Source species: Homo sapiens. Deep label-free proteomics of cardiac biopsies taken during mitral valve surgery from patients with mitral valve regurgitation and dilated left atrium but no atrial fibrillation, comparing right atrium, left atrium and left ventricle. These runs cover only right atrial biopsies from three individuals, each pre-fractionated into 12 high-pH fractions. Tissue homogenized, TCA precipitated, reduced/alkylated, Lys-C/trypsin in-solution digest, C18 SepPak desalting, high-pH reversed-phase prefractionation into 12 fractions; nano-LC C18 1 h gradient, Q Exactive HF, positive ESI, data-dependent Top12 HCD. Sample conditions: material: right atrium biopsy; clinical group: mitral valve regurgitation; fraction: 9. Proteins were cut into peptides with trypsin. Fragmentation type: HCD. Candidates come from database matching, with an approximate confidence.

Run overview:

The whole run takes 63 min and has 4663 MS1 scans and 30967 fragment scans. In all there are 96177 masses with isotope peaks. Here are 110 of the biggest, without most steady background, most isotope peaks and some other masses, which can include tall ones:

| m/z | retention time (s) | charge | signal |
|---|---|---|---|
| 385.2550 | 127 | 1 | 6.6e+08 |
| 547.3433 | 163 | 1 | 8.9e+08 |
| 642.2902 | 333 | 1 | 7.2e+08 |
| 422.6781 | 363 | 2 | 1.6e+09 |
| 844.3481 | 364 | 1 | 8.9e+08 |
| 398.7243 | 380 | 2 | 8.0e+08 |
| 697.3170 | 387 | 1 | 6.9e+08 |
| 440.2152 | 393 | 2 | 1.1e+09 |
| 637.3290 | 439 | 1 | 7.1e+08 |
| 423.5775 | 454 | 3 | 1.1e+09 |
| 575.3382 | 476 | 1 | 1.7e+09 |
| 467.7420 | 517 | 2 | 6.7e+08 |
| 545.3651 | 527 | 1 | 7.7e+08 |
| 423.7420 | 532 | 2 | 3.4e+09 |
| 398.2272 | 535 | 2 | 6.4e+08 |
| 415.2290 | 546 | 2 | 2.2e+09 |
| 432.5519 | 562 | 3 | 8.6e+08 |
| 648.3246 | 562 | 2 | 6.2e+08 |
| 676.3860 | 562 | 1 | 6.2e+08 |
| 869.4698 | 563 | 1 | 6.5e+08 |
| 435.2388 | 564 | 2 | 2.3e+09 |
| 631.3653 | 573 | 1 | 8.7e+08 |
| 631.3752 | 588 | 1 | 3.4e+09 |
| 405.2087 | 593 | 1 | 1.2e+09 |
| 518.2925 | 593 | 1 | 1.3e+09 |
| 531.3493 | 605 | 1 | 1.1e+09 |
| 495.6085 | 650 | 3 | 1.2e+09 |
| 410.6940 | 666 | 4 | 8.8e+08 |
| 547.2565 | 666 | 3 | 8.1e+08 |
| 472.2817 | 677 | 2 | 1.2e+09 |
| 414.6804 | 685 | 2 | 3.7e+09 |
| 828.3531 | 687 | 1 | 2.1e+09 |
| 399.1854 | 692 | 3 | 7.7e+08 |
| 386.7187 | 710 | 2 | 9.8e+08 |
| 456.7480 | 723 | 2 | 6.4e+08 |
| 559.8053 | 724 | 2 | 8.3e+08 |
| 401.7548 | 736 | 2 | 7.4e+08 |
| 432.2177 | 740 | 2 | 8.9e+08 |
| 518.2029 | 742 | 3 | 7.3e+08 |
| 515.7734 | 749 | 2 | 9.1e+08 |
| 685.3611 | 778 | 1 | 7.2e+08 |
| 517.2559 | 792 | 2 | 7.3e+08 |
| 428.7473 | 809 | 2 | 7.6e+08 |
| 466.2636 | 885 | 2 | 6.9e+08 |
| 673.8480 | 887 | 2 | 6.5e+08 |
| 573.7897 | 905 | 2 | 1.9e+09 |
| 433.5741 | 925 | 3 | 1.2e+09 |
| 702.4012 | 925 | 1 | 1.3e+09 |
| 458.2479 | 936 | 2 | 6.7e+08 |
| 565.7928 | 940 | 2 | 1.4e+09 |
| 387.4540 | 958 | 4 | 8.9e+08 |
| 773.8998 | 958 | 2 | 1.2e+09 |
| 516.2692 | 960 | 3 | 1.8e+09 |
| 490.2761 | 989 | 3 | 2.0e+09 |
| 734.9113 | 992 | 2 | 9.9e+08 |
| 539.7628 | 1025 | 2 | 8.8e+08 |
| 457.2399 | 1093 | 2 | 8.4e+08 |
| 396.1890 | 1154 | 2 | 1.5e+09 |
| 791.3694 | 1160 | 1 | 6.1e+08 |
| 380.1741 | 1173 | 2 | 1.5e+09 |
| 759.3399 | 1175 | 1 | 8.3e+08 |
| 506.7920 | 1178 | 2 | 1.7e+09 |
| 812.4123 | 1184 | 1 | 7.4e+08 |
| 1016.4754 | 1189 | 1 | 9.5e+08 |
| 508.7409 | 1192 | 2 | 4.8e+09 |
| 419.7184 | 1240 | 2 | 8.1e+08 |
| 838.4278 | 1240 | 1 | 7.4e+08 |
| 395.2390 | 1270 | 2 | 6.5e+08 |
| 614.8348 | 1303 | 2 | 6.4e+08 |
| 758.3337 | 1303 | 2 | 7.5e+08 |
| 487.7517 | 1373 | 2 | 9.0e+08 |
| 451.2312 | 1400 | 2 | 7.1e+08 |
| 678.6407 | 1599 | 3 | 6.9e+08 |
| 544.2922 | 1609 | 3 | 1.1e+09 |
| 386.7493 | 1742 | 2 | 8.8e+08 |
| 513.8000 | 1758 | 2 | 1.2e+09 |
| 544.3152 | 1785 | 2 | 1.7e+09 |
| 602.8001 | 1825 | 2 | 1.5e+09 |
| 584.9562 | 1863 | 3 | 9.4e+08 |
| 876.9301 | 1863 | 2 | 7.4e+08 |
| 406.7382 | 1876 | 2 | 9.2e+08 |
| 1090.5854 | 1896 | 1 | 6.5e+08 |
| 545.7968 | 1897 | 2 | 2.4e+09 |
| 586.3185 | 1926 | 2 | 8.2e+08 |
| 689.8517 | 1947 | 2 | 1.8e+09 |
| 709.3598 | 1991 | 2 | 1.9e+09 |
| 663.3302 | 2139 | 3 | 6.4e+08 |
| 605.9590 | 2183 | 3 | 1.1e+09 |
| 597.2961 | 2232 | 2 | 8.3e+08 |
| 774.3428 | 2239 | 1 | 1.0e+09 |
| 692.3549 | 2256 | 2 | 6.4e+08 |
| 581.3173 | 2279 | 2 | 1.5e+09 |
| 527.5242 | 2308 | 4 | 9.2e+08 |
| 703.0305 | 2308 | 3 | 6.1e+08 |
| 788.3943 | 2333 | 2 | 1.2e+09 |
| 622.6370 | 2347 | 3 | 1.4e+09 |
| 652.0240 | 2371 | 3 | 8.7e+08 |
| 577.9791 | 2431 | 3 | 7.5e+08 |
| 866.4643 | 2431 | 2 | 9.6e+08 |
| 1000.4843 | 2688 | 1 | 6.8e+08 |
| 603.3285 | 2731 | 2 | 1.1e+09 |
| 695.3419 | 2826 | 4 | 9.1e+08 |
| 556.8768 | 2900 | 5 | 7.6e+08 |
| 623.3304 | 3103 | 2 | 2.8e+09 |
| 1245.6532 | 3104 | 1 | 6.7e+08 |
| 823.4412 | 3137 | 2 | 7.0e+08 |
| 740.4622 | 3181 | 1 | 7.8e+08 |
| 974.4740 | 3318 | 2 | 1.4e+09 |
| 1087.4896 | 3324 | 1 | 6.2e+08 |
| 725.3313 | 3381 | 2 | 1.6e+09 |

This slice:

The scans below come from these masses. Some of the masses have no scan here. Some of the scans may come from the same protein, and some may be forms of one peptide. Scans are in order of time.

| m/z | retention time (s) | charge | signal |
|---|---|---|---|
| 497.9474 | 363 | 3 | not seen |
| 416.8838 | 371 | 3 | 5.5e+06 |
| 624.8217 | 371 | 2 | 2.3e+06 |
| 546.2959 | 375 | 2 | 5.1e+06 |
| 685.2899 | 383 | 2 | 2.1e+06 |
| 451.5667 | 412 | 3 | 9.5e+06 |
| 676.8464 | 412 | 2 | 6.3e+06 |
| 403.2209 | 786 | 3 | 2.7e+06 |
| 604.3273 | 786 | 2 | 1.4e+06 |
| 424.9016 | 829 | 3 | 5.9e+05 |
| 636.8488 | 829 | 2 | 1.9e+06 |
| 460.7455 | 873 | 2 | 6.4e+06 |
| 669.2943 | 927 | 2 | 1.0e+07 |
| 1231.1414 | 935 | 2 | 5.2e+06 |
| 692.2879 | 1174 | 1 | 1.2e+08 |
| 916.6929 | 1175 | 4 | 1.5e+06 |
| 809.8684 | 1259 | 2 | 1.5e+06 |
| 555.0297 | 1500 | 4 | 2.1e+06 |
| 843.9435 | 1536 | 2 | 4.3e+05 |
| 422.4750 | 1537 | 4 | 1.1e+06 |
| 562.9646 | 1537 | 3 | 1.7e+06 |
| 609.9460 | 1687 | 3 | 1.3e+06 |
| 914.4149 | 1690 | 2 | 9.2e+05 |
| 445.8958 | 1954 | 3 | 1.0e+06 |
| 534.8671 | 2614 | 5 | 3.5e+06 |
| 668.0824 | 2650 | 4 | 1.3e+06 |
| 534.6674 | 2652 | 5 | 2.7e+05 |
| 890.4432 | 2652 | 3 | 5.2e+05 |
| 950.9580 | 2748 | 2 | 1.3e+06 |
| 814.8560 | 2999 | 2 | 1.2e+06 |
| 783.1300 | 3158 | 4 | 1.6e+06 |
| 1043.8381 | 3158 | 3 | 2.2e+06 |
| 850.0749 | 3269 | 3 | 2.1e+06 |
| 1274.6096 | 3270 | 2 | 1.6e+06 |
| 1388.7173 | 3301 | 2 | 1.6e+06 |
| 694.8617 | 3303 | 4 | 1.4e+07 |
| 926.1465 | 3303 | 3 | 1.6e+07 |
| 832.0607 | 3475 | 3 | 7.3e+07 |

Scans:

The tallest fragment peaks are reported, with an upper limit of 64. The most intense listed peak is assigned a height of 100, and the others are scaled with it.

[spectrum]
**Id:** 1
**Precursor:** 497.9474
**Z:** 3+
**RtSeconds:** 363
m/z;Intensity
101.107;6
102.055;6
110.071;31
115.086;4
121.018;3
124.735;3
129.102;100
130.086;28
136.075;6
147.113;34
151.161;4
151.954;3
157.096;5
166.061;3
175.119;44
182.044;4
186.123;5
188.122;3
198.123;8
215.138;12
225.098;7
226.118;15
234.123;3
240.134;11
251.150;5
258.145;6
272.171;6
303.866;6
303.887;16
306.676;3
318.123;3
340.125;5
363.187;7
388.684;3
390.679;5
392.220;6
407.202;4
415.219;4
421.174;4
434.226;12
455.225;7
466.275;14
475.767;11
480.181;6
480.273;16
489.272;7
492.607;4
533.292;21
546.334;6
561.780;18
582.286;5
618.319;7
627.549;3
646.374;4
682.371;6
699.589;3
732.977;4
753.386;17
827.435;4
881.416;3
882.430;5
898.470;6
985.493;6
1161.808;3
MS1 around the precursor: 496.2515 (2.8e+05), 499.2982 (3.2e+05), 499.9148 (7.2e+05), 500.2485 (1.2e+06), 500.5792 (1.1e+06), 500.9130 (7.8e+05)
Peptide: KKIHSDHLVASEK 99%
Source protein: Biogenesis of lysosome-related organelles complex 1 subunit 5 (BLOC1S5, Q8TDH9)
Fragment matches: y1 (147.11), y3 (363.19), y4 (434.23), y5 (533.29), y6 (646.37), y7 2+ (392.22), y8 (898.47), y9 (985.49), y10 2+ (561.78), y11 2+ (618.32), y12 2+ (682.37), b2 2+ (129.10), b8 2+ (480.27), y1-NH3 (130.09), y2-H2O (258.15), b7-NH3 2+ (415.22), a1 (101.11), internal-HS (225.10), internal-IH (251.15), internal-HSD (340.13), internal-KIHS (466.28), E immonium (102.06), H immonium (110.07)

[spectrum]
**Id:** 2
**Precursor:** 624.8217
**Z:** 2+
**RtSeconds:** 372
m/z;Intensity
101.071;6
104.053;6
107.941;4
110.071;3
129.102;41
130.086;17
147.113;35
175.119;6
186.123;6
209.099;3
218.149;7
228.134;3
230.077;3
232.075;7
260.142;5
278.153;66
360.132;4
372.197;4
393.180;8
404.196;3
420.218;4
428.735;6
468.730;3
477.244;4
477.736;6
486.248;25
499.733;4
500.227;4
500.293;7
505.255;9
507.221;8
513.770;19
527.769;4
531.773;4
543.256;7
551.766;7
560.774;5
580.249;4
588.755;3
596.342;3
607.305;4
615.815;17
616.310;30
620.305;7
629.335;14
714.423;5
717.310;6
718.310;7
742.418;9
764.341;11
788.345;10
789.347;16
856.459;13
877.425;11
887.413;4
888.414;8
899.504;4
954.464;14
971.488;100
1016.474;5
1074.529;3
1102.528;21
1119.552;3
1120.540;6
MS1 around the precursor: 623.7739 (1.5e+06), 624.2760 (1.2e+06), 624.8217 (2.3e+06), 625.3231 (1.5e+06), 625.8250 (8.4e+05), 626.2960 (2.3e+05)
Peptide: RSQKEINDMK 99%
Source protein: Cytoskeleton-associated protein 4 (CKAP4, Q07065)
Fragment matches: y1 (147.11), y2 (278.15), y3 (393.18), y4 (507.22), y5 (620.31), b3 (372.20), b4 (500.29), b5 (629.34), b6 (742.42), b7 (856.46), b7 2+ (428.74), b8 (971.49), b8 2+ (486.25), b9 (1102.53), b9 2+ (551.77), y1-H2O (129.10), y1-NH3 (130.09), y2-H2O (260.14), y9-H2O (1074.53), b7-NH3 2+ (420.22), b8-NH3 (954.46), b8-H2O 2+ (477.24), b8-NH3 2+ (477.74), b9-NH3 2+ (543.26), a6 (714.42), precursor-H2O 2+ (615.82), precursor-NH3 2+ (616.31), internal-IN (228.13), internal-ND (230.08), Q immonium (101.07), M immonium (104.05)

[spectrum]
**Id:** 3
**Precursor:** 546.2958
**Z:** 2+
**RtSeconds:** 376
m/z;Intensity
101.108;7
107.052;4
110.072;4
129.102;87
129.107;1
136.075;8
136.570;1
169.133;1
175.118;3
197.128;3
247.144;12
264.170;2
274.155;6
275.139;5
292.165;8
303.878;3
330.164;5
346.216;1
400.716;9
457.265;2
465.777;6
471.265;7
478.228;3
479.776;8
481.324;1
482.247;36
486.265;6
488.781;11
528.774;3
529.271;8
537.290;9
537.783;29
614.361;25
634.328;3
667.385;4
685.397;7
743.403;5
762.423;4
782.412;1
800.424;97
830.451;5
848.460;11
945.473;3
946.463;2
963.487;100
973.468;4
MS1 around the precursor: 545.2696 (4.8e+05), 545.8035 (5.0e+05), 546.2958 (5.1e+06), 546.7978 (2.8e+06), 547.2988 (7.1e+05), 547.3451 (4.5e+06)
Peptide: KYGEKRPVD 99%
Source protein: Ubiquitin-conjugating enzyme E2 L3 (UBE2L3, P68036) (or a close relative)
Fragment matches: y3 (330.16), y4 (486.27), y5 (614.36), y6 (743.40), y7 (800.42), y7 2+ (400.72), y8 (963.49), y8 2+ (482.25), b2 (292.17), b4 (478.23), b6 (762.42), b8 2+ (479.78), y7-H2O (782.41), y8-H2O (945.47), y8-NH3 (946.46), b2-H2O (274.16), b2-NH3 (275.14), b8-NH3 2+ (471.27), a1 (101.11), a2 (264.17), precursor-H2O 2+ (537.29), precursor-NH3 2+ (537.78), internal-PV-CO (169.13), internal-PV (197.13), internal-KRPV (481.32), Y immonium (136.08)

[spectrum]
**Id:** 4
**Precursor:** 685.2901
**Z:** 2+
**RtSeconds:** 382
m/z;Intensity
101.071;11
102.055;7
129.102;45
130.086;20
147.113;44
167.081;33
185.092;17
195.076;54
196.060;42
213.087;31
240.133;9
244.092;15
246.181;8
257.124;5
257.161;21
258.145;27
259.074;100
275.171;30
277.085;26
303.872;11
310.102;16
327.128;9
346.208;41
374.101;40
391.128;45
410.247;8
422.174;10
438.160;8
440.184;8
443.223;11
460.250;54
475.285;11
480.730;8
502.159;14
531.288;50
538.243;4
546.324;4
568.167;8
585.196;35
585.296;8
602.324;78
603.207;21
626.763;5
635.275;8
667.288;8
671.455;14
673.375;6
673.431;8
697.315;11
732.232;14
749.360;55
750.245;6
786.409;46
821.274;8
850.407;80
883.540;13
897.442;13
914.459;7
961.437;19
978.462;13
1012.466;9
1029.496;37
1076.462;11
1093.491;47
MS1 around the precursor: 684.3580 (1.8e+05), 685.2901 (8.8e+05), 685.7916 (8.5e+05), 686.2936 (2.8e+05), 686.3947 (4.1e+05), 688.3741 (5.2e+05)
Peptide: EM[Oxidation]DQTM[Oxidation]AANAQK 99%
Source protein: UMP-CMP kinase (CMPK1, P30085)
Fragment matches: y1 (147.11), y2 (275.17), y3 (346.21), y4 (460.25), y5 (531.29), y6 (602.32), y7 (749.36), y8 (850.41), y9 (978.46), y10 (1093.49), b2 (277.09), y1-H2O (129.10), y1-NH3 (130.09), y2-H2O (257.16), y2-NH3 (258.15), y4-NH3 (443.22), y6-NH3 (585.30), y8-CH4SO (786.41), y9-NH3 (961.44), y9-H2O 2+ (480.73), y10-CH4SO (1029.50), y10-NH3 (1076.46), y10-H2O 2+ (538.24), b2-CH4SO (213.09), b2-H2O (259.07), b3-H2O (374.10), b4-H2O (502.16), b5-H2O (603.21), b6-H2O (750.25), b7-H2O (821.27), a1 (102.06), internal-DQ (244.09), internal-AAN (257.12), internal-M[Oxidation]DQ (391.13), Q immonium (101.07)

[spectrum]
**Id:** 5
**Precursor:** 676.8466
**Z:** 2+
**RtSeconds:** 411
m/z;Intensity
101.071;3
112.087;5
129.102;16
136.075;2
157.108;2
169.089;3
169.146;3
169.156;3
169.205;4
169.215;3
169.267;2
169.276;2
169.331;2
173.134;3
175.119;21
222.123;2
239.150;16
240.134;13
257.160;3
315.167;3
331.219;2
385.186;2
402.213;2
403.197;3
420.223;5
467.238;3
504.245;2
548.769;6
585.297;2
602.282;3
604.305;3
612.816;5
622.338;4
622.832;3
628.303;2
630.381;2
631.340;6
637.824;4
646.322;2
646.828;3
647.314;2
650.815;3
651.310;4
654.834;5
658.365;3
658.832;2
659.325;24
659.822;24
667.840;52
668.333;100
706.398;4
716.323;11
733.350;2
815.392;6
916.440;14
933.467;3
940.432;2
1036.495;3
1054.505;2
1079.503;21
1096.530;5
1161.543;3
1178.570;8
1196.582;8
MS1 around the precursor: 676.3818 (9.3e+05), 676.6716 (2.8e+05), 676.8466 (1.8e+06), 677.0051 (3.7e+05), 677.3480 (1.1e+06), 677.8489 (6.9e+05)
Peptide: QKYTVNQC[Carbamidomethyl]RR 99%
Source protein: Ceruloplasmin (CP, P00450)
Fragment matches: y1 (175.12), y2 (331.22), y5 (733.35), y7 (933.47), y7 2+ (467.24), y8 (1096.53), y8 2+ (548.77), y9 2+ (612.82), b2 (257.16), b3 (420.22), b9 (1178.57), y1-H2O (157.11), y4-NH3 (602.28), y5-NH3 (716.32), y6-NH3 (815.39), y7-NH3 (916.44), y8-NH3 (1079.50), y9-NH3 2+ (604.31), b2-H2O (239.15), b2-NH3 (240.13), b3-H2O (402.21), b3-NH3 (403.20), b4-NH3 (504.25), b9-NH3 (1161.54), a1 (101.07), precursor-H2O 2+ (667.84), precursor-NH3 2+ (668.33), internal-TVN (315.17), R-NH3 immonium (112.09), Y immonium (136.08)

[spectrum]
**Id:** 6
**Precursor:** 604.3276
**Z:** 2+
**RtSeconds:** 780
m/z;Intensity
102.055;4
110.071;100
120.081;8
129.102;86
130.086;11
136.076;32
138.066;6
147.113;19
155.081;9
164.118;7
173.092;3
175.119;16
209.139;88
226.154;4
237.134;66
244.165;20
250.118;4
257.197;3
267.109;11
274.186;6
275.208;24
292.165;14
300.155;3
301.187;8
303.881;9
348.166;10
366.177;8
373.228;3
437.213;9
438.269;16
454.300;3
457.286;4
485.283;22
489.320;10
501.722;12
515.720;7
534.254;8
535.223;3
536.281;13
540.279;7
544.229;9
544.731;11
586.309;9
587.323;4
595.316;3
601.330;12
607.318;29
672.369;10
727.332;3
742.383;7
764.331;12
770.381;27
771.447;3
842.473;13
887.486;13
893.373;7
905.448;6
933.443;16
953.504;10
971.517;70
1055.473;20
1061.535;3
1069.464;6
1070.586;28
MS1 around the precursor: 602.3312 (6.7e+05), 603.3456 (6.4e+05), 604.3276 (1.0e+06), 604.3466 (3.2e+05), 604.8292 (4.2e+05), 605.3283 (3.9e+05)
Peptide: HVEAVAYYKK 99%
Source protein: Small glutamine-rich tetratricopeptide repeat-containing protein alpha (SGTA, O43765)
Fragment matches: y1 (147.11), y2 (275.21), y3 (438.27), y4 (601.33), y5 (672.37), y7 (842.47), y8 (971.52), y9 (1070.59), b2 (237.13), b3 (366.18), b4 (437.21), b5 (536.28), b6 (607.32), b7 (770.38), b8 (933.44), b9 (1061.54), y1-H2O (129.10), y1-NH3 (130.09), y2-H2O (257.20), y8-H2O (953.50), b3-H2O (348.17), a2 (209.14), a7 (742.38), a8 (905.45), precursor-H2O 2+ (595.32), internal-YK (292.17), internal-VEA (300.16), E immonium (102.06), H immonium (110.07), Y immonium (136.08)

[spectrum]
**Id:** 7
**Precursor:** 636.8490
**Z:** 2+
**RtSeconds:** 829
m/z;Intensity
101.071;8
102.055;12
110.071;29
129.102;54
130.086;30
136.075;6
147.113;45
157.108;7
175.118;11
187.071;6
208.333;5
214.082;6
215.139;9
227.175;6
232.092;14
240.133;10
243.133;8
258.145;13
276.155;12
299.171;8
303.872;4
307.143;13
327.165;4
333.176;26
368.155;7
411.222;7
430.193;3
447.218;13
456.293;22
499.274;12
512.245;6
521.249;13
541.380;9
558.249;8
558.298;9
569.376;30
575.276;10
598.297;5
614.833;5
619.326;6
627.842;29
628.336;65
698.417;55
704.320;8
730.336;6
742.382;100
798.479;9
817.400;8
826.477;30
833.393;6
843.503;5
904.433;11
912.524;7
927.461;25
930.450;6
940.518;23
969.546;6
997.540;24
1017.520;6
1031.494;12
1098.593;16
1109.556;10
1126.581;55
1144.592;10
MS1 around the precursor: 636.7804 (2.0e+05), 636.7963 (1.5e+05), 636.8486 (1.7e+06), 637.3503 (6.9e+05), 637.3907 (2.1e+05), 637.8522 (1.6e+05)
Peptide: RVTVLEQNGEK 99%
Source protein: Charged multivesicular body protein 7 (CHMP7, Q8WUX9)
Fragment matches: y1 (147.11), y2 (276.16), y3 (333.18), y4 (447.22), y5 (575.28), y6 (704.32), y7 (817.40), y9 (1017.52), b4 (456.29), b5 (569.38), b6 (698.42), b7 (826.48), b8 (940.52), b9 (997.54), b9 2+ (499.27), b10 (1126.58), y1-H2O (129.10), y1-NH3 (130.09), y2-H2O (258.15), y4-NH3 (430.19), y5-NH3 (558.25), b10-NH3 (1109.56), a5 (541.38), a7 (798.48), a8 (912.52), a9 (969.55), a10 (1098.59), precursor-H2O 2+ (627.84), precursor-NH3 2+ (628.34), internal-GE (187.07), internal-LE-CO (215.14), internal-LE (243.13), Q immonium (101.07), E immonium (102.06)

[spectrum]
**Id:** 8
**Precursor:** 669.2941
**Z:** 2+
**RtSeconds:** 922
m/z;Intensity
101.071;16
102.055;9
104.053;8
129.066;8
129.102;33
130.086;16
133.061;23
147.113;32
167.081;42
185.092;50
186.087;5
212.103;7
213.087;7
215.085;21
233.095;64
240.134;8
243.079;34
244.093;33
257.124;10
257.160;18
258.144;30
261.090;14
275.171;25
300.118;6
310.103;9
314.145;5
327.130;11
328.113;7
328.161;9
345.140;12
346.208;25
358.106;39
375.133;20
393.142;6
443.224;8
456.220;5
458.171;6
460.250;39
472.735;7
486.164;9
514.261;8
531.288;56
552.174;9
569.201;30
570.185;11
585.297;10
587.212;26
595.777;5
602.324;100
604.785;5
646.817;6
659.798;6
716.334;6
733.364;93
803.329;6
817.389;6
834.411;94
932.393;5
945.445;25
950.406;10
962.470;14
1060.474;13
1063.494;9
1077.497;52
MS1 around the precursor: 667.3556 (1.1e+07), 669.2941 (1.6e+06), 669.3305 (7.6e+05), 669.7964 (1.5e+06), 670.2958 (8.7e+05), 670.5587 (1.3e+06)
Relative to scan 4, the neutral mass is about 31.99 Da lighter. Shared peaks include that scan's y1, y2, y3, y4, y5 and y6.
Peptide: EMDQTMAANAQK 99%
Source protein: UMP-CMP kinase (CMPK1, P30085)
Fragment matches: y1 (147.11), y2 (275.17), y3 (346.21), y4 (460.25), y5 (531.29), y6 (602.32), y7 (733.36), y8 (834.41), y9 (962.47), y10 (1077.50), b2 (261.09), y1-H2O (129.10), y1-NH3 (130.09), y2-H2O (257.16), y2-NH3 (258.14), y4-NH3 (443.22), y5-NH3 (514.26), y6-NH3 (585.30), y7-NH3 (716.33), y8-NH3 (817.39), y9-NH3 (945.45), y9-H2O 2+ (472.74), y10-NH3 (1060.47), b2-H2O (243.08), b3-H2O (358.11), b4-H2O (486.16), b5-H2O (587.21), a1 (102.06), a2 (233.10), internal-AN (186.09), internal-DQ (244.09), internal-AAN (257.12), internal-NAQ (314.15), internal-DQT-H2O (327.13), internal-AANA (328.16), internal-DQT (345.14), internal-MDQ (375.13), Q immonium (101.07), M immonium (104.05)

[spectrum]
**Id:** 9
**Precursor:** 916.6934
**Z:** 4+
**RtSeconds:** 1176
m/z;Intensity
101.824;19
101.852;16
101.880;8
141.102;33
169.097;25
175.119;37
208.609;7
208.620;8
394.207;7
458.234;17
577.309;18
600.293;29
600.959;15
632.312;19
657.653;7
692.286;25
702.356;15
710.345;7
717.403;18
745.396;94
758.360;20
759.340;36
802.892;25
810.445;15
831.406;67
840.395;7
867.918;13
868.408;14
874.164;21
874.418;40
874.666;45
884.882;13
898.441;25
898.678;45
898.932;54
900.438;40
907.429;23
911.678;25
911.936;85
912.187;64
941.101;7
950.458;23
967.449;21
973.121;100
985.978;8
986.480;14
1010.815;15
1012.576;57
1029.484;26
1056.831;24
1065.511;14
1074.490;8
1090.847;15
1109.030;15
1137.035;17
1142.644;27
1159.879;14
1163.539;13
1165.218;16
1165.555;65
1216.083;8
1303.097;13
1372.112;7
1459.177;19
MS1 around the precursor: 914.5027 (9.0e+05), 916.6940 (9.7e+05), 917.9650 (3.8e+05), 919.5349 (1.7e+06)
Peptide: APPQTHLPSGASSGTGSASATHGGGSPPGTRGPGASVHDR via the M+2 peak 90%
Source protein: Large proline-rich protein BAG6 (BAG6, P46379)
Fragment matches: y1 (175.12), y14 2+ (702.36), y18 2+ (831.41), y19 3+ (600.29), y20 2+ (950.46), y21 2+ (985.98), y21 3+ (657.65), y23 3+ (710.35), y25 2+ (1137.04), y25 3+ (758.36), y27 2+ (1216.08), y29 2+ (1303.10), y33 2+ (1459.18), y33 3+ (973.12), y34 3+ (1010.82), y38 3+ (1165.22), y38 4+ (874.16), b2 (169.10), b4 (394.21), b6 (632.31), b7 (745.40), b18 2+ (802.89), b23 2+ (1029.48), a2 (141.10), a7 (717.40), precursor-H2O 4+ (911.68), precursor-NH3 4+ (911.94), internal-PQTHL (577.31), y38 4+ isotope (874.42), y38 4+ 2nd isotope (874.67), precursor-NH3 4+ isotope (912.19), y21 2+ isotope (986.48), y38 3+ isotope (1165.56)

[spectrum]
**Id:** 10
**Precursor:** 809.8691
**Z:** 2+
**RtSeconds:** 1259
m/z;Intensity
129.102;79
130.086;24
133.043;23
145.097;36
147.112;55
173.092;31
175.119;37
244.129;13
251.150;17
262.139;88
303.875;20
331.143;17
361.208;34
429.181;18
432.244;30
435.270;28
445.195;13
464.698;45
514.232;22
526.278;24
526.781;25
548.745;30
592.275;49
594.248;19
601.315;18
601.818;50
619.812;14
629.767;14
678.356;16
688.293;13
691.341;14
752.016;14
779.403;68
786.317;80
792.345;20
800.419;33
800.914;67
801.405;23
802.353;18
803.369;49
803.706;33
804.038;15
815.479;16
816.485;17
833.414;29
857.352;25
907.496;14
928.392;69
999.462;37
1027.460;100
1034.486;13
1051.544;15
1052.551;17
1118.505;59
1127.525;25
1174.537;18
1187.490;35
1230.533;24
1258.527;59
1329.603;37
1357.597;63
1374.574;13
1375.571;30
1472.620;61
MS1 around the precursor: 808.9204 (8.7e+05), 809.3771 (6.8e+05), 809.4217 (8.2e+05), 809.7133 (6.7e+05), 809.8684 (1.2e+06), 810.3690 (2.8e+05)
Peptide: ARGC[Carbamidomethyl]PEDAAVC[Carbamidomethyl]AVDK 99%
Source protein: Cation-independent mannose-6-phosphate receptor (IGF2R, P11717)
Fragment matches: y1 (147.11), y2 (262.14), y3 (361.21), y4 (432.24), y5 (592.28), y6 (691.34), y8 (833.41), y11 (1174.54), b4 (445.20), b7 (786.32), b8 (857.35), b8 2+ (429.18), b9 (928.39), b9 2+ (464.70), b10 (1027.46), b10 2+ (514.23), b11 (1187.49), b11 2+ (594.25), b12 (1258.53), b12 2+ (629.77), b13 (1357.60), b14 (1472.62), y1-H2O (129.10), y1-NH3 (130.09), y2-H2O (244.13), y13-NH3 (1374.57), a10 (999.46), a12 (1230.53), a13 (1329.60), internal-AVC[Carbamidomethyl] (331.14), C(cam) immonium (133.04)

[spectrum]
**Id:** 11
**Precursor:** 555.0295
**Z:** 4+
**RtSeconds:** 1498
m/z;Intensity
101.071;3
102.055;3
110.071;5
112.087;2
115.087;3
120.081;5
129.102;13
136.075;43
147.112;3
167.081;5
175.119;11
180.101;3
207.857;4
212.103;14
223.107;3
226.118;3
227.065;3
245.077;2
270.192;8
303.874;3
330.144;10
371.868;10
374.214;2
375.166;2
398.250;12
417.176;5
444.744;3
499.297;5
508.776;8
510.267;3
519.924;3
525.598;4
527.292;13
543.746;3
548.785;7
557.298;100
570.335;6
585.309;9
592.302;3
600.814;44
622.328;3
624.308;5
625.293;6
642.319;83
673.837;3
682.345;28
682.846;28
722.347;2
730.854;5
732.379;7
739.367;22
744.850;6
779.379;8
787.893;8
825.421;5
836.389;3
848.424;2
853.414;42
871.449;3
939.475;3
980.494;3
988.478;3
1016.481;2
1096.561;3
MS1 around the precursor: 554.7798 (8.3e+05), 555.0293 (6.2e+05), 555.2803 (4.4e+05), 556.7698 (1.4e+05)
Peptide: RLQEDPNYSPQRFPNAQR via the M+1 peak 99%
Source protein: Large proline-rich protein BAG6 (BAG6, P46379)
Fragment matches: y1 (175.12), y3 (374.21), y5 (585.31), y6 (732.38), y7 2+ (444.74), y8 2+ (508.78), y9 2+ (557.30), y9 3+ (371.87), y10 2+ (600.81), y11 2+ (682.35), y13 2+ (787.89), y13 3+ (525.60), b2 (270.19), b3 (398.25), b4 (527.29), b5 (642.32), b6 (739.37), b7 (853.41), b8 (1016.48), y7-NH3 (871.45), y9-NH3 (1096.56), y9-NH3 2+ (548.79), y10-NH3 2+ (592.30), y11-NH3 2+ (673.84), y12-NH3 2+ (730.85), y13-NH3 2+ (779.38), b4-NH3 (510.27), b5-H2O (624.31), b5-NH3 (625.29), b6-NH3 (722.35), b7-NH3 (836.39), b9-NH3 2+ (543.75), a4 (499.30), a7 (825.42), a8 (988.48), internal-PN (212.10), internal-PQ (226.12), internal-ED-H2O (227.07), internal-ED (245.08), internal-PNY (375.17), Q immonium (101.07), E immonium (102.06), R-NH3 immonium (112.09), F immonium (120.08), Y immonium (136.08), y11 2+ isotope (682.85)

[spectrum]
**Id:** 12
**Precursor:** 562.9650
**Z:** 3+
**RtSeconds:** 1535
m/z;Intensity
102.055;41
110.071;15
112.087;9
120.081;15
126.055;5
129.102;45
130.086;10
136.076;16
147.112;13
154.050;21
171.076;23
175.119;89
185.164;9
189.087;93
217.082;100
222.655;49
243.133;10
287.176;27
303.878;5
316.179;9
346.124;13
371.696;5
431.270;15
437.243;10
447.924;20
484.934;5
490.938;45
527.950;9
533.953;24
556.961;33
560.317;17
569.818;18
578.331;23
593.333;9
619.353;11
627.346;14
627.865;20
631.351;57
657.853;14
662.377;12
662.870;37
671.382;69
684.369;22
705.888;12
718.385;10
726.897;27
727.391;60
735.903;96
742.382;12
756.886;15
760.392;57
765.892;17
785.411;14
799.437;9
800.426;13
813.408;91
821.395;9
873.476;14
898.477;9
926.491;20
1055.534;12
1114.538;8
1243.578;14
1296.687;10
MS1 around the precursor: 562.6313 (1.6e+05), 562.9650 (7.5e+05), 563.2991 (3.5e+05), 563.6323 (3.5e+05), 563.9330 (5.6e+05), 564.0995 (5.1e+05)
Peptide: SEESVSRLPEEIRR 99%
Source protein: Cytoskeleton-associated protein 4 (CKAP4, Q07065)
Fragment matches: y1 (175.12), y3 2+ (222.66), y4 2+ (287.18), y6 (799.44), y9 2+ (578.33), y10 2+ (627.87), y11 2+ (671.38), y11 3+ (447.92), y12 2+ (735.90), y12 3+ (490.94), y13 2+ (800.43), y13 3+ (533.95), b2 (217.08), b3 (346.12), b10 (1114.54), b11 (1243.58), b13 2+ (756.89), y9-NH3 2+ (569.82), y10-NH3 2+ (619.35), y11-H2O 2+ (662.38), y11-NH3 2+ (662.87), y12-H2O 2+ (726.90), y12-NH3 2+ (727.39), a2 (189.09), precursor-H2O 3+ (556.96), internal-EI (243.13), E immonium (102.06), R-NH3 immonium (112.09)

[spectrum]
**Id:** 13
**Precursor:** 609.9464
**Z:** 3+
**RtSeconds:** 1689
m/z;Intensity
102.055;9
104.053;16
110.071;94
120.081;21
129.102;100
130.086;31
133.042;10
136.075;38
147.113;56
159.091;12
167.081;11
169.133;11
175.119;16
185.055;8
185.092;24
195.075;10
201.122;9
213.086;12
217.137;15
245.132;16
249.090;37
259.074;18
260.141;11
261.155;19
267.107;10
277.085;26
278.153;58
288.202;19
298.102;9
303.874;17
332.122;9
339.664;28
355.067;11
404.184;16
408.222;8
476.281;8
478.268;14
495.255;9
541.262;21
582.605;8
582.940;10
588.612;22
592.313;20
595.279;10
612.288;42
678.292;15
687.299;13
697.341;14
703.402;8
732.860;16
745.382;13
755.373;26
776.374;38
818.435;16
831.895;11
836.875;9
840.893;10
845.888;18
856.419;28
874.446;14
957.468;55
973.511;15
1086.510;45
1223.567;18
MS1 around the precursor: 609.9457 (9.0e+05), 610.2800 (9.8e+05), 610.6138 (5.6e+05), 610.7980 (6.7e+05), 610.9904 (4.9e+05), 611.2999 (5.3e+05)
Peptide: M[Oxidation]ESAGIHETTYNSIMK 99%
Source protein: Actin, aortic smooth muscle (ACTA2, P62736) (or a close relative)
Fragment matches: y1 (147.11), y2 (278.15), y4 (478.27), y5 (592.31), y6 (755.37), y7 (856.42), y8 (957.47), y9 (1086.51), y10 (1223.57), y10 2+ (612.29), y12 2+ (697.34), y13 2+ (732.86), y14 2+ (776.37), y15 2+ (840.89), b2 (277.09), y1-H2O (129.10), y1-NH3 (130.09), y2-H2O (260.14), y15-H2O 2+ (831.90), b2-CH4SO (213.09), b2-H2O (259.07), b6-CH4SO (541.26), a2 (249.09), precursor-CH4SO 3+ (588.61), internal-SI (201.12), internal-IM-CO (217.14), internal-IM (245.13), internal-HE (267.11), E immonium (102.06), M immonium (104.05), H immonium (110.07), Y immonium (136.08)

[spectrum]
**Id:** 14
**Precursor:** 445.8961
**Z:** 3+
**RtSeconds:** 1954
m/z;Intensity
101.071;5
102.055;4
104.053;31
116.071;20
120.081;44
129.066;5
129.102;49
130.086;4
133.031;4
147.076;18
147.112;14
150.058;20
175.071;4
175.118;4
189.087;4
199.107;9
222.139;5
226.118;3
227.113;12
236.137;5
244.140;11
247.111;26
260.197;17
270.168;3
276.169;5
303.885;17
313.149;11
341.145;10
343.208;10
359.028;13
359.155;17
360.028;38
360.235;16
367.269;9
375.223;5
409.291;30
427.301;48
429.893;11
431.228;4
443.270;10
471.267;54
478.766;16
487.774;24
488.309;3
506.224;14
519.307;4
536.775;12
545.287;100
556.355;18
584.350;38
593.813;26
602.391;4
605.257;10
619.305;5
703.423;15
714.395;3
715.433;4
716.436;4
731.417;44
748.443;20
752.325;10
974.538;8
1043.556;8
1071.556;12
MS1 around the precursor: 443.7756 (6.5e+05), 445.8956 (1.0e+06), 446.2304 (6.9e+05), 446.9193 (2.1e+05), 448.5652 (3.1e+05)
Peptide: SRVQLFKDDPM 99%
Source protein: Deoxynucleoside triphosphate triphosphohydrolase SAMHD1 (SAMHD1, Q9Y3Z3)
Fragment matches: y1 (150.06), y2 (247.11), y5 (605.26), y6 (752.33), b2 (244.14), b3 (343.21), b4 (471.27), b4 2+ (236.14), b5 (584.35), b6 (731.42), b8 (974.54), b8 2+ (487.77), b9 2+ (545.29), b10 2+ (593.81), b2-NH3 (227.11), b6-NH3 (714.40), b8-H2O 2+ (478.77), b9-H2O (1071.56), b9-NH3 2+ (536.78), a4 (443.27), a5 (556.36), a6 (703.42), internal-FK (276.17), internal-KDD (359.16), internal-FKDD (506.22), Q immonium (101.07), M immonium (104.05), F immonium (120.08)

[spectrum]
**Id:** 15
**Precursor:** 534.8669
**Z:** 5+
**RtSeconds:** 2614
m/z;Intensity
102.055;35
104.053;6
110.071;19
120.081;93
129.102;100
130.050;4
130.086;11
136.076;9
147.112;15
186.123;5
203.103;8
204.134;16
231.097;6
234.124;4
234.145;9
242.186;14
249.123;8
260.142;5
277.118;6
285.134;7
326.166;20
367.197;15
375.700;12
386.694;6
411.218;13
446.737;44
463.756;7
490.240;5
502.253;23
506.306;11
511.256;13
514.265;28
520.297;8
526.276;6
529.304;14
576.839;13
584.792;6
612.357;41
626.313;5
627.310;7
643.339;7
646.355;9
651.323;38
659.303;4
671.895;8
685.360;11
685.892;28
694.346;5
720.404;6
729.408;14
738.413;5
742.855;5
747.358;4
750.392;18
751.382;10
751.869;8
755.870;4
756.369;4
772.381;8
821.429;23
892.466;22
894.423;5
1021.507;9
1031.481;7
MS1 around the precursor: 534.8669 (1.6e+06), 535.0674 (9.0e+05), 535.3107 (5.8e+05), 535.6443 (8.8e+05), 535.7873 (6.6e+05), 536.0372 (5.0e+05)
Peptide: LKTEGNEQMKVENFEAAVHFYGK via the M+1 peak 99%
Source protein: Small glutamine-rich tetratricopeptide repeat-containing protein alpha (SGTA, O43765)
Fragment matches: y1 (147.11), y2 (204.13), y3 (367.20), y4 (514.27), y5 (651.32), y5 2+ (326.17), y6 (750.39), y6 2+ (375.70), y7 (821.43), y7 2+ (411.22), y8 (892.47), y8 2+ (446.74), y9 (1021.51), y9 2+ (511.26), y10 2+ (584.79), y13 2+ (755.87), b2 (242.19), b6 (643.34), b7 (772.38), b7 2+ (386.69), b9 (1031.48), b12 2+ (694.35), y1-H2O (129.10), y1-NH3 (130.09), y2-H2O (186.12), y4-NH3 2+ (249.12), y9-H2O 2+ (502.25), y13-NH3 2+ (747.36), b6-NH3 (626.31), b13-NH3 2+ (742.86), internal-TE-CO (203.10), internal-TE (231.10), internal-MK (260.14), internal-FE (277.12), internal-HF (285.13), E immonium (102.06), M immonium (104.05), H immonium (110.07), F immonium (120.08), Y immonium (136.08), y13 2+ isotope (756.37)

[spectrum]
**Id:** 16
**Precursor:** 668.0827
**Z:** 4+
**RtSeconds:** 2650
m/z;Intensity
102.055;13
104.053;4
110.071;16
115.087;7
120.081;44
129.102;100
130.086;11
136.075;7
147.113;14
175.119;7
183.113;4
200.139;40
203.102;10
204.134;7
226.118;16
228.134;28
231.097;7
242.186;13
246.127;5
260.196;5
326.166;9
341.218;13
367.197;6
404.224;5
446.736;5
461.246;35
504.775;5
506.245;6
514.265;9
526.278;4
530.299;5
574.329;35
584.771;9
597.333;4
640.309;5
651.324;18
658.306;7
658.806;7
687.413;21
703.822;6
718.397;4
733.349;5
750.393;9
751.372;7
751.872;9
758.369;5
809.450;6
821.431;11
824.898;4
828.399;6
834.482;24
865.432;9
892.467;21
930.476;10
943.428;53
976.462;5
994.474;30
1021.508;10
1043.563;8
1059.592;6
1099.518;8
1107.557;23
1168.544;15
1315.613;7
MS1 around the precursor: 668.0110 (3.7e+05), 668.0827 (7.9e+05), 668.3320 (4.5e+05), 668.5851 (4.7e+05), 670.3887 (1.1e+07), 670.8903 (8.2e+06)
Peptide: LKTEGNEQMKVENFEAAVHFYGK 99%
Source protein: Small glutamine-rich tetratricopeptide repeat-containing protein alpha (SGTA, O43765)
Fragment matches: y1 (147.11), y2 (204.13), y3 (367.20), y4 (514.27), y5 (651.32), y5 2+ (326.17), y6 (750.39), y7 (821.43), y8 (892.47), y8 2+ (446.74), y9 (1021.51), y19 2+ (1099.52), y19 3+ (733.35), b2 (242.19), b13 2+ (751.37), b14 2+ (824.90), y1-H2O (129.10), y1-NH3 (130.09), E immonium (102.06), M immonium (104.05), H immonium (110.07), F immonium (120.08), Y immonium (136.08), b13 2+ isotope (751.87)
Likely also present: RPTEIC[Carbamidomethyl]ADPQFIIGGATR, charge 3, m/z 668.01; its peaks: y1 (175.12), y4 (404.22), y5 (461.25), y6 (574.33), b5 (597.33), y7 (687.41), b7 (828.40), y8 (834.48), b8 (943.43), y10 (1059.59), b10 (1168.54), b11 (1315.61)

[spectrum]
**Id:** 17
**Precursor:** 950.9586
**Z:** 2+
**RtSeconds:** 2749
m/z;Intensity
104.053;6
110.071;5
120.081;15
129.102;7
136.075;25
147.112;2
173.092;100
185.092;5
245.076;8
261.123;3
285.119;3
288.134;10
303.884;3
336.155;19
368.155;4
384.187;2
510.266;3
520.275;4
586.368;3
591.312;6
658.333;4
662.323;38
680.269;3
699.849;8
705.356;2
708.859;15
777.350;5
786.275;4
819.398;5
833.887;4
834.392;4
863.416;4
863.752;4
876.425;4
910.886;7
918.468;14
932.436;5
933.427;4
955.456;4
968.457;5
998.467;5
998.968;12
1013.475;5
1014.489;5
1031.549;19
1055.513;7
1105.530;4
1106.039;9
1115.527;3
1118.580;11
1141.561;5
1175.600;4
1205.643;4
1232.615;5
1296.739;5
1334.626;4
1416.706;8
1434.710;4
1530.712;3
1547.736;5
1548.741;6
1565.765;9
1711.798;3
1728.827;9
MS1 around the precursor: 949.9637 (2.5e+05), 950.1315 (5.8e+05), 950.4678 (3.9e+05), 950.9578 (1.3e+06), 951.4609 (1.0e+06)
Peptide: KDLYANNVLSGGTTMYPG 99%
Source protein: Actin, aortic smooth muscle (ACTA2, P62736) (or a close relative)
Fragment matches: y2 (173.09), y3 (336.16), b4 (520.28), b5 (591.31), b6 (705.36), b7 (819.40), b8 (918.47), b9 (1031.55), b10 (1118.58), b11 (1175.60), b12 (1232.62), b14 (1434.71), b15 (1565.77), b16 (1728.83), b13-H2O 2+ (658.33), b14-H2O (1416.71), b14-H2O 2+ (708.86), b15-H2O (1547.74), b15-NH3 (1548.74), b16-NH3 (1711.80), internal-YP (261.12), M immonium (104.05), Y immonium (136.08)

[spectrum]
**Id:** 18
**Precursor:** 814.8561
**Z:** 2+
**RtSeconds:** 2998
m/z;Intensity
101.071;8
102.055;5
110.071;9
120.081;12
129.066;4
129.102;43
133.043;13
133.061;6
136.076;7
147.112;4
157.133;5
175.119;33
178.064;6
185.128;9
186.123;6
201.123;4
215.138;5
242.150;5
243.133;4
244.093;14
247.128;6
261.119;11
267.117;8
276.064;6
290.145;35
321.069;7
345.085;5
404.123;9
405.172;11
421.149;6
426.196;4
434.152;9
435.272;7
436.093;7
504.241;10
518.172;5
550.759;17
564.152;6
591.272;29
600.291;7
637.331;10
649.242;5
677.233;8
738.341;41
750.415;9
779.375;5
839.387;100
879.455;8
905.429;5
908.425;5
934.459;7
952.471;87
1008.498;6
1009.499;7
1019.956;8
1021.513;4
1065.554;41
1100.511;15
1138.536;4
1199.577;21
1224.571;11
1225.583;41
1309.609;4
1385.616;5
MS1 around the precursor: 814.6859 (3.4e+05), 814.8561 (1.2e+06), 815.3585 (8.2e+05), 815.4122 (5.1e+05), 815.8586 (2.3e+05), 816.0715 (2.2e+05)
Peptide: GADC[Carbamidomethyl]C[Carbamidomethyl]LLTFSVDDR 99%
Source protein: Ras-related protein Rab-9B (RAB9B, Q9NP90)
Fragment matches: y1 (175.12), y2 (290.15), y3 (405.17), y4 (504.24), y5 (591.27), y6 (738.34), y7 (839.39), y8 (952.47), y9 (1065.55), y10 (1225.58), y11 (1385.62), b2 (129.07), b3 (244.09), b4 (404.12), b5 (564.15), b6 (677.23), y8-H2O (934.46), a2 (101.07), a6 (649.24), internal-LT (215.14), internal-DC[Carbamidomethyl] (276.06), internal-C[Carbamidomethyl]C[Carbamidomethyl] (321.07), internal-C[Carbamidomethyl]C[Carbamidomethyl]L (434.15), internal-DC[Carbamidomethyl]C[Carbamidomethyl] (436.09), F immonium (120.08), C(cam) immonium (133.04)

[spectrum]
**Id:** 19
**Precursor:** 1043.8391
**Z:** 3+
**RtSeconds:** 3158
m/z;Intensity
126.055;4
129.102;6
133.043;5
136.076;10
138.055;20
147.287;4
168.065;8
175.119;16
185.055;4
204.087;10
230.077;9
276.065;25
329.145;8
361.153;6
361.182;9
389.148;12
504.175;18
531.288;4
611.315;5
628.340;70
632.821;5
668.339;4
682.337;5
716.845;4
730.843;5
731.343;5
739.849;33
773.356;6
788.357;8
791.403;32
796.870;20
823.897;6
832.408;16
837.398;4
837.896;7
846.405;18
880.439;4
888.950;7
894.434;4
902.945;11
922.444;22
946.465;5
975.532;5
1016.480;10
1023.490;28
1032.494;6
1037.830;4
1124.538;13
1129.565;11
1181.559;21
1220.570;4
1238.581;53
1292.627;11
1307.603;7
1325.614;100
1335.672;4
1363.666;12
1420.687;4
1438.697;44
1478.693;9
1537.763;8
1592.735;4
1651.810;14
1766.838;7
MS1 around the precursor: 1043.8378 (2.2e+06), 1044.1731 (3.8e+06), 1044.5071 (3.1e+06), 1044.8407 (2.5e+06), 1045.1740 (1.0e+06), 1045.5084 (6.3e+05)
Peptide: C[Carbamidomethyl]DIDIRKDLYAN[Deamidated]NVLSGGTTMYPGIADR 99%
Source protein: Actin, aortic smooth muscle (ACTA2, P62736) (or a close relative)
Fragment matches: y1 (175.12), y3 (361.18), y5 (531.29), y6 (628.34), y7 (791.40), y8 (922.44), y9 (1023.49), y10 (1124.54), y11 (1181.56), y12 (1238.58), y13 (1325.61), y14 (1438.70), y15 (1537.76), y16 (1651.81), y17 (1766.84), b2 (276.07), b3 (389.15), b4 (504.18), b6 (773.36), b8 (1016.48), b9 (1129.57), b10 (1292.63), b11 (1363.67), b11 2+ (682.34), b12 (1478.69), b12 2+ (739.85), b13 (1592.74), b13 2+ (796.87), b14 2+ (846.41), b15 2+ (902.95), b16 2+ (946.47), b26 2+ (1420.69), y6-NH3 (611.32), y12-H2O (1220.57), y13-H2O (1307.60), b12-H2O 2+ (730.84), b12-NH3 2+ (731.34), b13-NH3 2+ (788.36), b14-H2O 2+ (837.40), b14-NH3 2+ (837.90), b15-NH3 2+ (894.43), a1 (133.04), a3 (361.15), a11 (1335.67), precursor-H2O 3+ (1037.83), internal-N[Deamidated]N (230.08), internal-N[Deamidated]NV (329.15), Y immonium (136.08)

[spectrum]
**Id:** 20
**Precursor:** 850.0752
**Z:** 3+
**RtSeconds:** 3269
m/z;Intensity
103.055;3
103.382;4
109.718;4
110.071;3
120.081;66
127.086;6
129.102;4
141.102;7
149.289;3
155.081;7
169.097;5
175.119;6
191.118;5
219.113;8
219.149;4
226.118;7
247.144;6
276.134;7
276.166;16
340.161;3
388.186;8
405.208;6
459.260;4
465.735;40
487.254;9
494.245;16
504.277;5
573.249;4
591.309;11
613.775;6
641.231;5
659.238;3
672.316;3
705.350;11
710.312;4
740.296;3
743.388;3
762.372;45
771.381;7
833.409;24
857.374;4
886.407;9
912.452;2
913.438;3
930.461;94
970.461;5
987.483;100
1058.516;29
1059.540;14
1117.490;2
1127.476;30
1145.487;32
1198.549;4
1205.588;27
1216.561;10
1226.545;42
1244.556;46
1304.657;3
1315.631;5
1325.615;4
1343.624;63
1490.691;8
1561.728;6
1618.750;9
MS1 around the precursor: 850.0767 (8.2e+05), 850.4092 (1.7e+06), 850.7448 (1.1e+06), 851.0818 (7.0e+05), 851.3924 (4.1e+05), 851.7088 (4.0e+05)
Peptide: [Gln->pyro-Glu]-QYLVFHDGDSVVFAGPAGNSVETR 99%
Source protein: Acylamino-acid-releasing enzyme (APEH, P13798)
Fragment matches: y1 (175.12), y2 (276.17), y3 (405.21), y4 (504.28), y5 (591.31), y6 (705.35), y7 (762.37), y8 (833.41), y9 (930.46), y9 2+ (465.74), y10 (987.48), y10 2+ (494.25), y11 (1058.52), y12 (1205.59), y13 (1304.66), b3 (388.19), b4 (487.25), b6 (771.38), b7 (886.41), b10 (1145.49), b10 2+ (573.25), b11 (1244.56), b12 (1343.62), b12 2+ (672.32), b13 (1490.69), b14 (1561.73), b15 (1618.75), y9-H2O (912.45), y9-NH3 (913.44), y10-NH3 (970.46), b10-H2O (1127.48), b11-H2O (1226.55), b11-H2O 2+ (613.78), b12-H2O (1325.62), a4 (459.26), a6 (743.39), a10 (1117.49), a11 (1216.56), a12 (1315.63), internal-GP-CO (127.09), internal-PA-CO (141.10), internal-GP (155.08), internal-PA (169.10), internal-FA-CO (191.12), internal-FA (219.11), internal-VF-CO (219.15), internal-AGP (226.12), internal-VF (247.14), internal-FAG (276.13), internal-PAGN (340.16), H immonium (110.07), F immonium (120.08)

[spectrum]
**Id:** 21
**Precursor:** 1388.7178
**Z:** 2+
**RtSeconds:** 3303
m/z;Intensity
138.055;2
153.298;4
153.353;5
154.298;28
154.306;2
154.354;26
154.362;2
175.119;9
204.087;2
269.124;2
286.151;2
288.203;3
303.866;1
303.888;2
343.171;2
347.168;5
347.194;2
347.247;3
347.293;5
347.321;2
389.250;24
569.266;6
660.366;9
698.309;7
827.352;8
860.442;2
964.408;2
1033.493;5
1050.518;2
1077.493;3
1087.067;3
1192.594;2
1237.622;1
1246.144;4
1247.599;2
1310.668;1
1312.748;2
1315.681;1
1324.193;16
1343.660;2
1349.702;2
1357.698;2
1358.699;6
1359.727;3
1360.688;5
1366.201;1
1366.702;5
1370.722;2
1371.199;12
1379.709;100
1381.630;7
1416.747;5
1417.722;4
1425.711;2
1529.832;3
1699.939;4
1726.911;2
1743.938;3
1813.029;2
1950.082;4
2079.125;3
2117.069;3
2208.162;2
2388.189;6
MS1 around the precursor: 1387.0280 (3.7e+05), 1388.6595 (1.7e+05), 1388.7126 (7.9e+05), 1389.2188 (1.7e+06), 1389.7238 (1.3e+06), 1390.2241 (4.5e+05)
Peptide: ERGPEEEHLGILGPVIW[Trp->Kynurenin]AEVGDTIR 90%
Source protein: Ceruloplasmin (CP, P00450)
Fragment matches: y1 (175.12), y2 (288.20), y3 (389.25), y6 (660.37), y8 (860.44), y9 (1050.52), y12 (1359.73), y13 (1416.75), y14 (1529.83), y16 (1699.94), y17 (1813.03), y18 (1950.08), y19 (2079.13), y20 (2208.16), y23 2+ (1246.14), y24 2+ (1324.19), b2 (286.15), b3 (343.17), b5 (569.27), b6 (698.31), b7 (827.35), b8 (964.41), b9 (1077.49), b11 (1247.60), b12 (1360.69), b16 (1726.91), b19 (2117.07), b22 (2388.19), y9-NH3 (1033.49), y23-NH3 2+ (1237.62), y24-NH3 2+ (1315.68), b2-NH3 (269.12), b12-NH3 (1343.66), precursor-H2O 2+ (1379.71)

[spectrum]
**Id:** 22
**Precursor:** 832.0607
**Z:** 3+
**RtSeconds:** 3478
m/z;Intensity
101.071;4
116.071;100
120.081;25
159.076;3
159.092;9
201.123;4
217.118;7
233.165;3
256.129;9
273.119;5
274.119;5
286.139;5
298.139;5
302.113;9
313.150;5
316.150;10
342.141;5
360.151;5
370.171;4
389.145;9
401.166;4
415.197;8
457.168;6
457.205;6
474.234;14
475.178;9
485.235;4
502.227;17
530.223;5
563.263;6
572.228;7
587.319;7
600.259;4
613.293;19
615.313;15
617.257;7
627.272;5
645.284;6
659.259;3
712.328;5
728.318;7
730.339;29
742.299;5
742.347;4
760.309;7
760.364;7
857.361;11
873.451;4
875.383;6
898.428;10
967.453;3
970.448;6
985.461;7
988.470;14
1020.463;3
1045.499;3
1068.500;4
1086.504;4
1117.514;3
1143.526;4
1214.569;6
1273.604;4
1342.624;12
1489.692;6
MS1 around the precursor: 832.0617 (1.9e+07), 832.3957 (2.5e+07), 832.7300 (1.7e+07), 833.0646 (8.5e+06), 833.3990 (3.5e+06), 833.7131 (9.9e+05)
Peptide: unidentified

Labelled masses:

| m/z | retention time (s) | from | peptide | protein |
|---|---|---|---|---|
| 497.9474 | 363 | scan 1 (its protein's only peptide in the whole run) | KKIHSDHLVASEK | BLOC1S5 (rests on one peptide) |
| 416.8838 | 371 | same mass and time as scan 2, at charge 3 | RSQKEINDMK | CKAP4 |
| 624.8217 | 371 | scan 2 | RSQKEINDMK | CKAP4 |
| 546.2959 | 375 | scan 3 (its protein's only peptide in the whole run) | KYGEKRPVD | UBE2L3 (or a close relative) (rests on one peptide) |
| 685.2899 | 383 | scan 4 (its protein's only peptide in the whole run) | EM[Oxidation]DQTM[Oxidation]AANAQK | CMPK1 (rests on one peptide) |
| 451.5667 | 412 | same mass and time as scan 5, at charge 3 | QKYTVNQC[Carbamidomethyl]RR | CP |
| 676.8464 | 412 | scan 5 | QKYTVNQC[Carbamidomethyl]RR | CP |
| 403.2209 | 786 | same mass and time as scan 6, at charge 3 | HVEAVAYYKK | SGTA |
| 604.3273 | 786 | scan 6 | HVEAVAYYKK | SGTA |
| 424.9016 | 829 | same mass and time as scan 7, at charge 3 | RVTVLEQNGEK | CHMP7 |
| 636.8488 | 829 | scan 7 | RVTVLEQNGEK | CHMP7 |
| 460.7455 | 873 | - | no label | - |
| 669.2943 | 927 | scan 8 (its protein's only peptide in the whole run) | EMDQTMAANAQK | CMPK1 (rests on one peptide) |
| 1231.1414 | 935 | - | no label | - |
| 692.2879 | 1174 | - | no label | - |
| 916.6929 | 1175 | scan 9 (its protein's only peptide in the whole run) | APPQTHLPSGASSGTGSASATHGGGSPPGTRGPGASVHDR via the M+2 peak | BAG6 (rests on one peptide) |
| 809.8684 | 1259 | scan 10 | ARGC[Carbamidomethyl]PEDAAVC[Carbamidomethyl]AVDK | IGF2R |
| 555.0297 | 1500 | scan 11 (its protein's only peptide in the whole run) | RLQEDPNYSPQRFPNAQR via the M+1 peak | BAG6 (rests on one peptide) |
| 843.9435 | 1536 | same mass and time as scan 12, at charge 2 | SEESVSRLPEEIRR | CKAP4 |
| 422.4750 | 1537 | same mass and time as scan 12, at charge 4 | SEESVSRLPEEIRR | CKAP4 |
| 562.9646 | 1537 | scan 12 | SEESVSRLPEEIRR | CKAP4 |
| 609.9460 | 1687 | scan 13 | M[Oxidation]ESAGIHETTYNSIMK | ACTA2 (or a close relative) |
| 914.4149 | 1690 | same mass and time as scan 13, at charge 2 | M[Oxidation]ESAGIHETTYNSIMK | ACTA2 (or a close relative) |
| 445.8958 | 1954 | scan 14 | SRVQLFKDDPM | SAMHD1 |
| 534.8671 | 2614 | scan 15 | LKTEGNEQMKVENFEAAVHFYGK via the M+1 peak | SGTA |
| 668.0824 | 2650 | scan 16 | LKTEGNEQMKVENFEAAVHFYGK | SGTA |
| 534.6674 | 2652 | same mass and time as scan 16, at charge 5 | LKTEGNEQMKVENFEAAVHFYGK | SGTA |
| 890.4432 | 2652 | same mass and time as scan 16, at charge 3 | LKTEGNEQMKVENFEAAVHFYGK | SGTA |
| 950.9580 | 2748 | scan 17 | KDLYANNVLSGGTTMYPG | ACTA2 (or a close relative) |
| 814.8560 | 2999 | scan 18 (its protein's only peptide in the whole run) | GADC[Carbamidomethyl]C[Carbamidomethyl]LLTFSVDDR | RAB9B (rests on one peptide) |
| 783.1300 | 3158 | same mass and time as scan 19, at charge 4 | C[Carbamidomethyl]DIDIRKDLYAN[Deamidated]NVLSGGTTMYPGIADR | ACTA2 (or a close relative) |
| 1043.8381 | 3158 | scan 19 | C[Carbamidomethyl]DIDIRKDLYAN[Deamidated]NVLSGGTTMYPGIADR | ACTA2 (or a close relative) |
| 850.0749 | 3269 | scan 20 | [Gln->pyro-Glu]-QYLVFHDGDSVVFAGPAGNSVETR | APEH |
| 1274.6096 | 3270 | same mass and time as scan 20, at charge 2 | [Gln->pyro-Glu]-QYLVFHDGDSVVFAGPAGNSVETR | APEH |
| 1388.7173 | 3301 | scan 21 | ERGPEEEHLGILGPVIW[Trp->Kynurenin]AEVGDTIR | CP |
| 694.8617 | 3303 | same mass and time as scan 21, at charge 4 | ERGPEEEHLGILGPVIW[Trp->Kynurenin]AEVGDTIR | CP |
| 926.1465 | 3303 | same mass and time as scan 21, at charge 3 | ERGPEEEHLGILGPVIW[Trp->Kynurenin]AEVGDTIR | CP |
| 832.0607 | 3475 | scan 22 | no label | - |

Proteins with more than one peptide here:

- Scans 2 and 12: 2 peptides of Cytoskeleton-associated protein 4 (CKAP4, Q07065). These scans cover residues 261-270 and 359-372 of its 602 residues.
- Scans 5 and 21: 2 peptides of Ceruloplasmin (CP, P00450). These scans cover residues 438-462 and 711-720 of its 1065 residues.
- Scans 6, 15 and 16: 2 peptides of Small glutamine-rich tetratricopeptide repeat-containing protein alpha (SGTA, O43765). These scans cover residues 94-116 and 175-184 of its 313 residues.
- Scans 9 and 11: 2 peptides of Large proline-rich protein BAG6 (BAG6, P46379). These scans cover residues 88-127 and 1109-1126 of its 1132 residues.
- Scans 13, 17 and 19: 3 peptides of Actin, aortic smooth muscle (ACTA2, P62736). These scans cover residues 271-314 of its 377 residues. Each could also come from a close relative.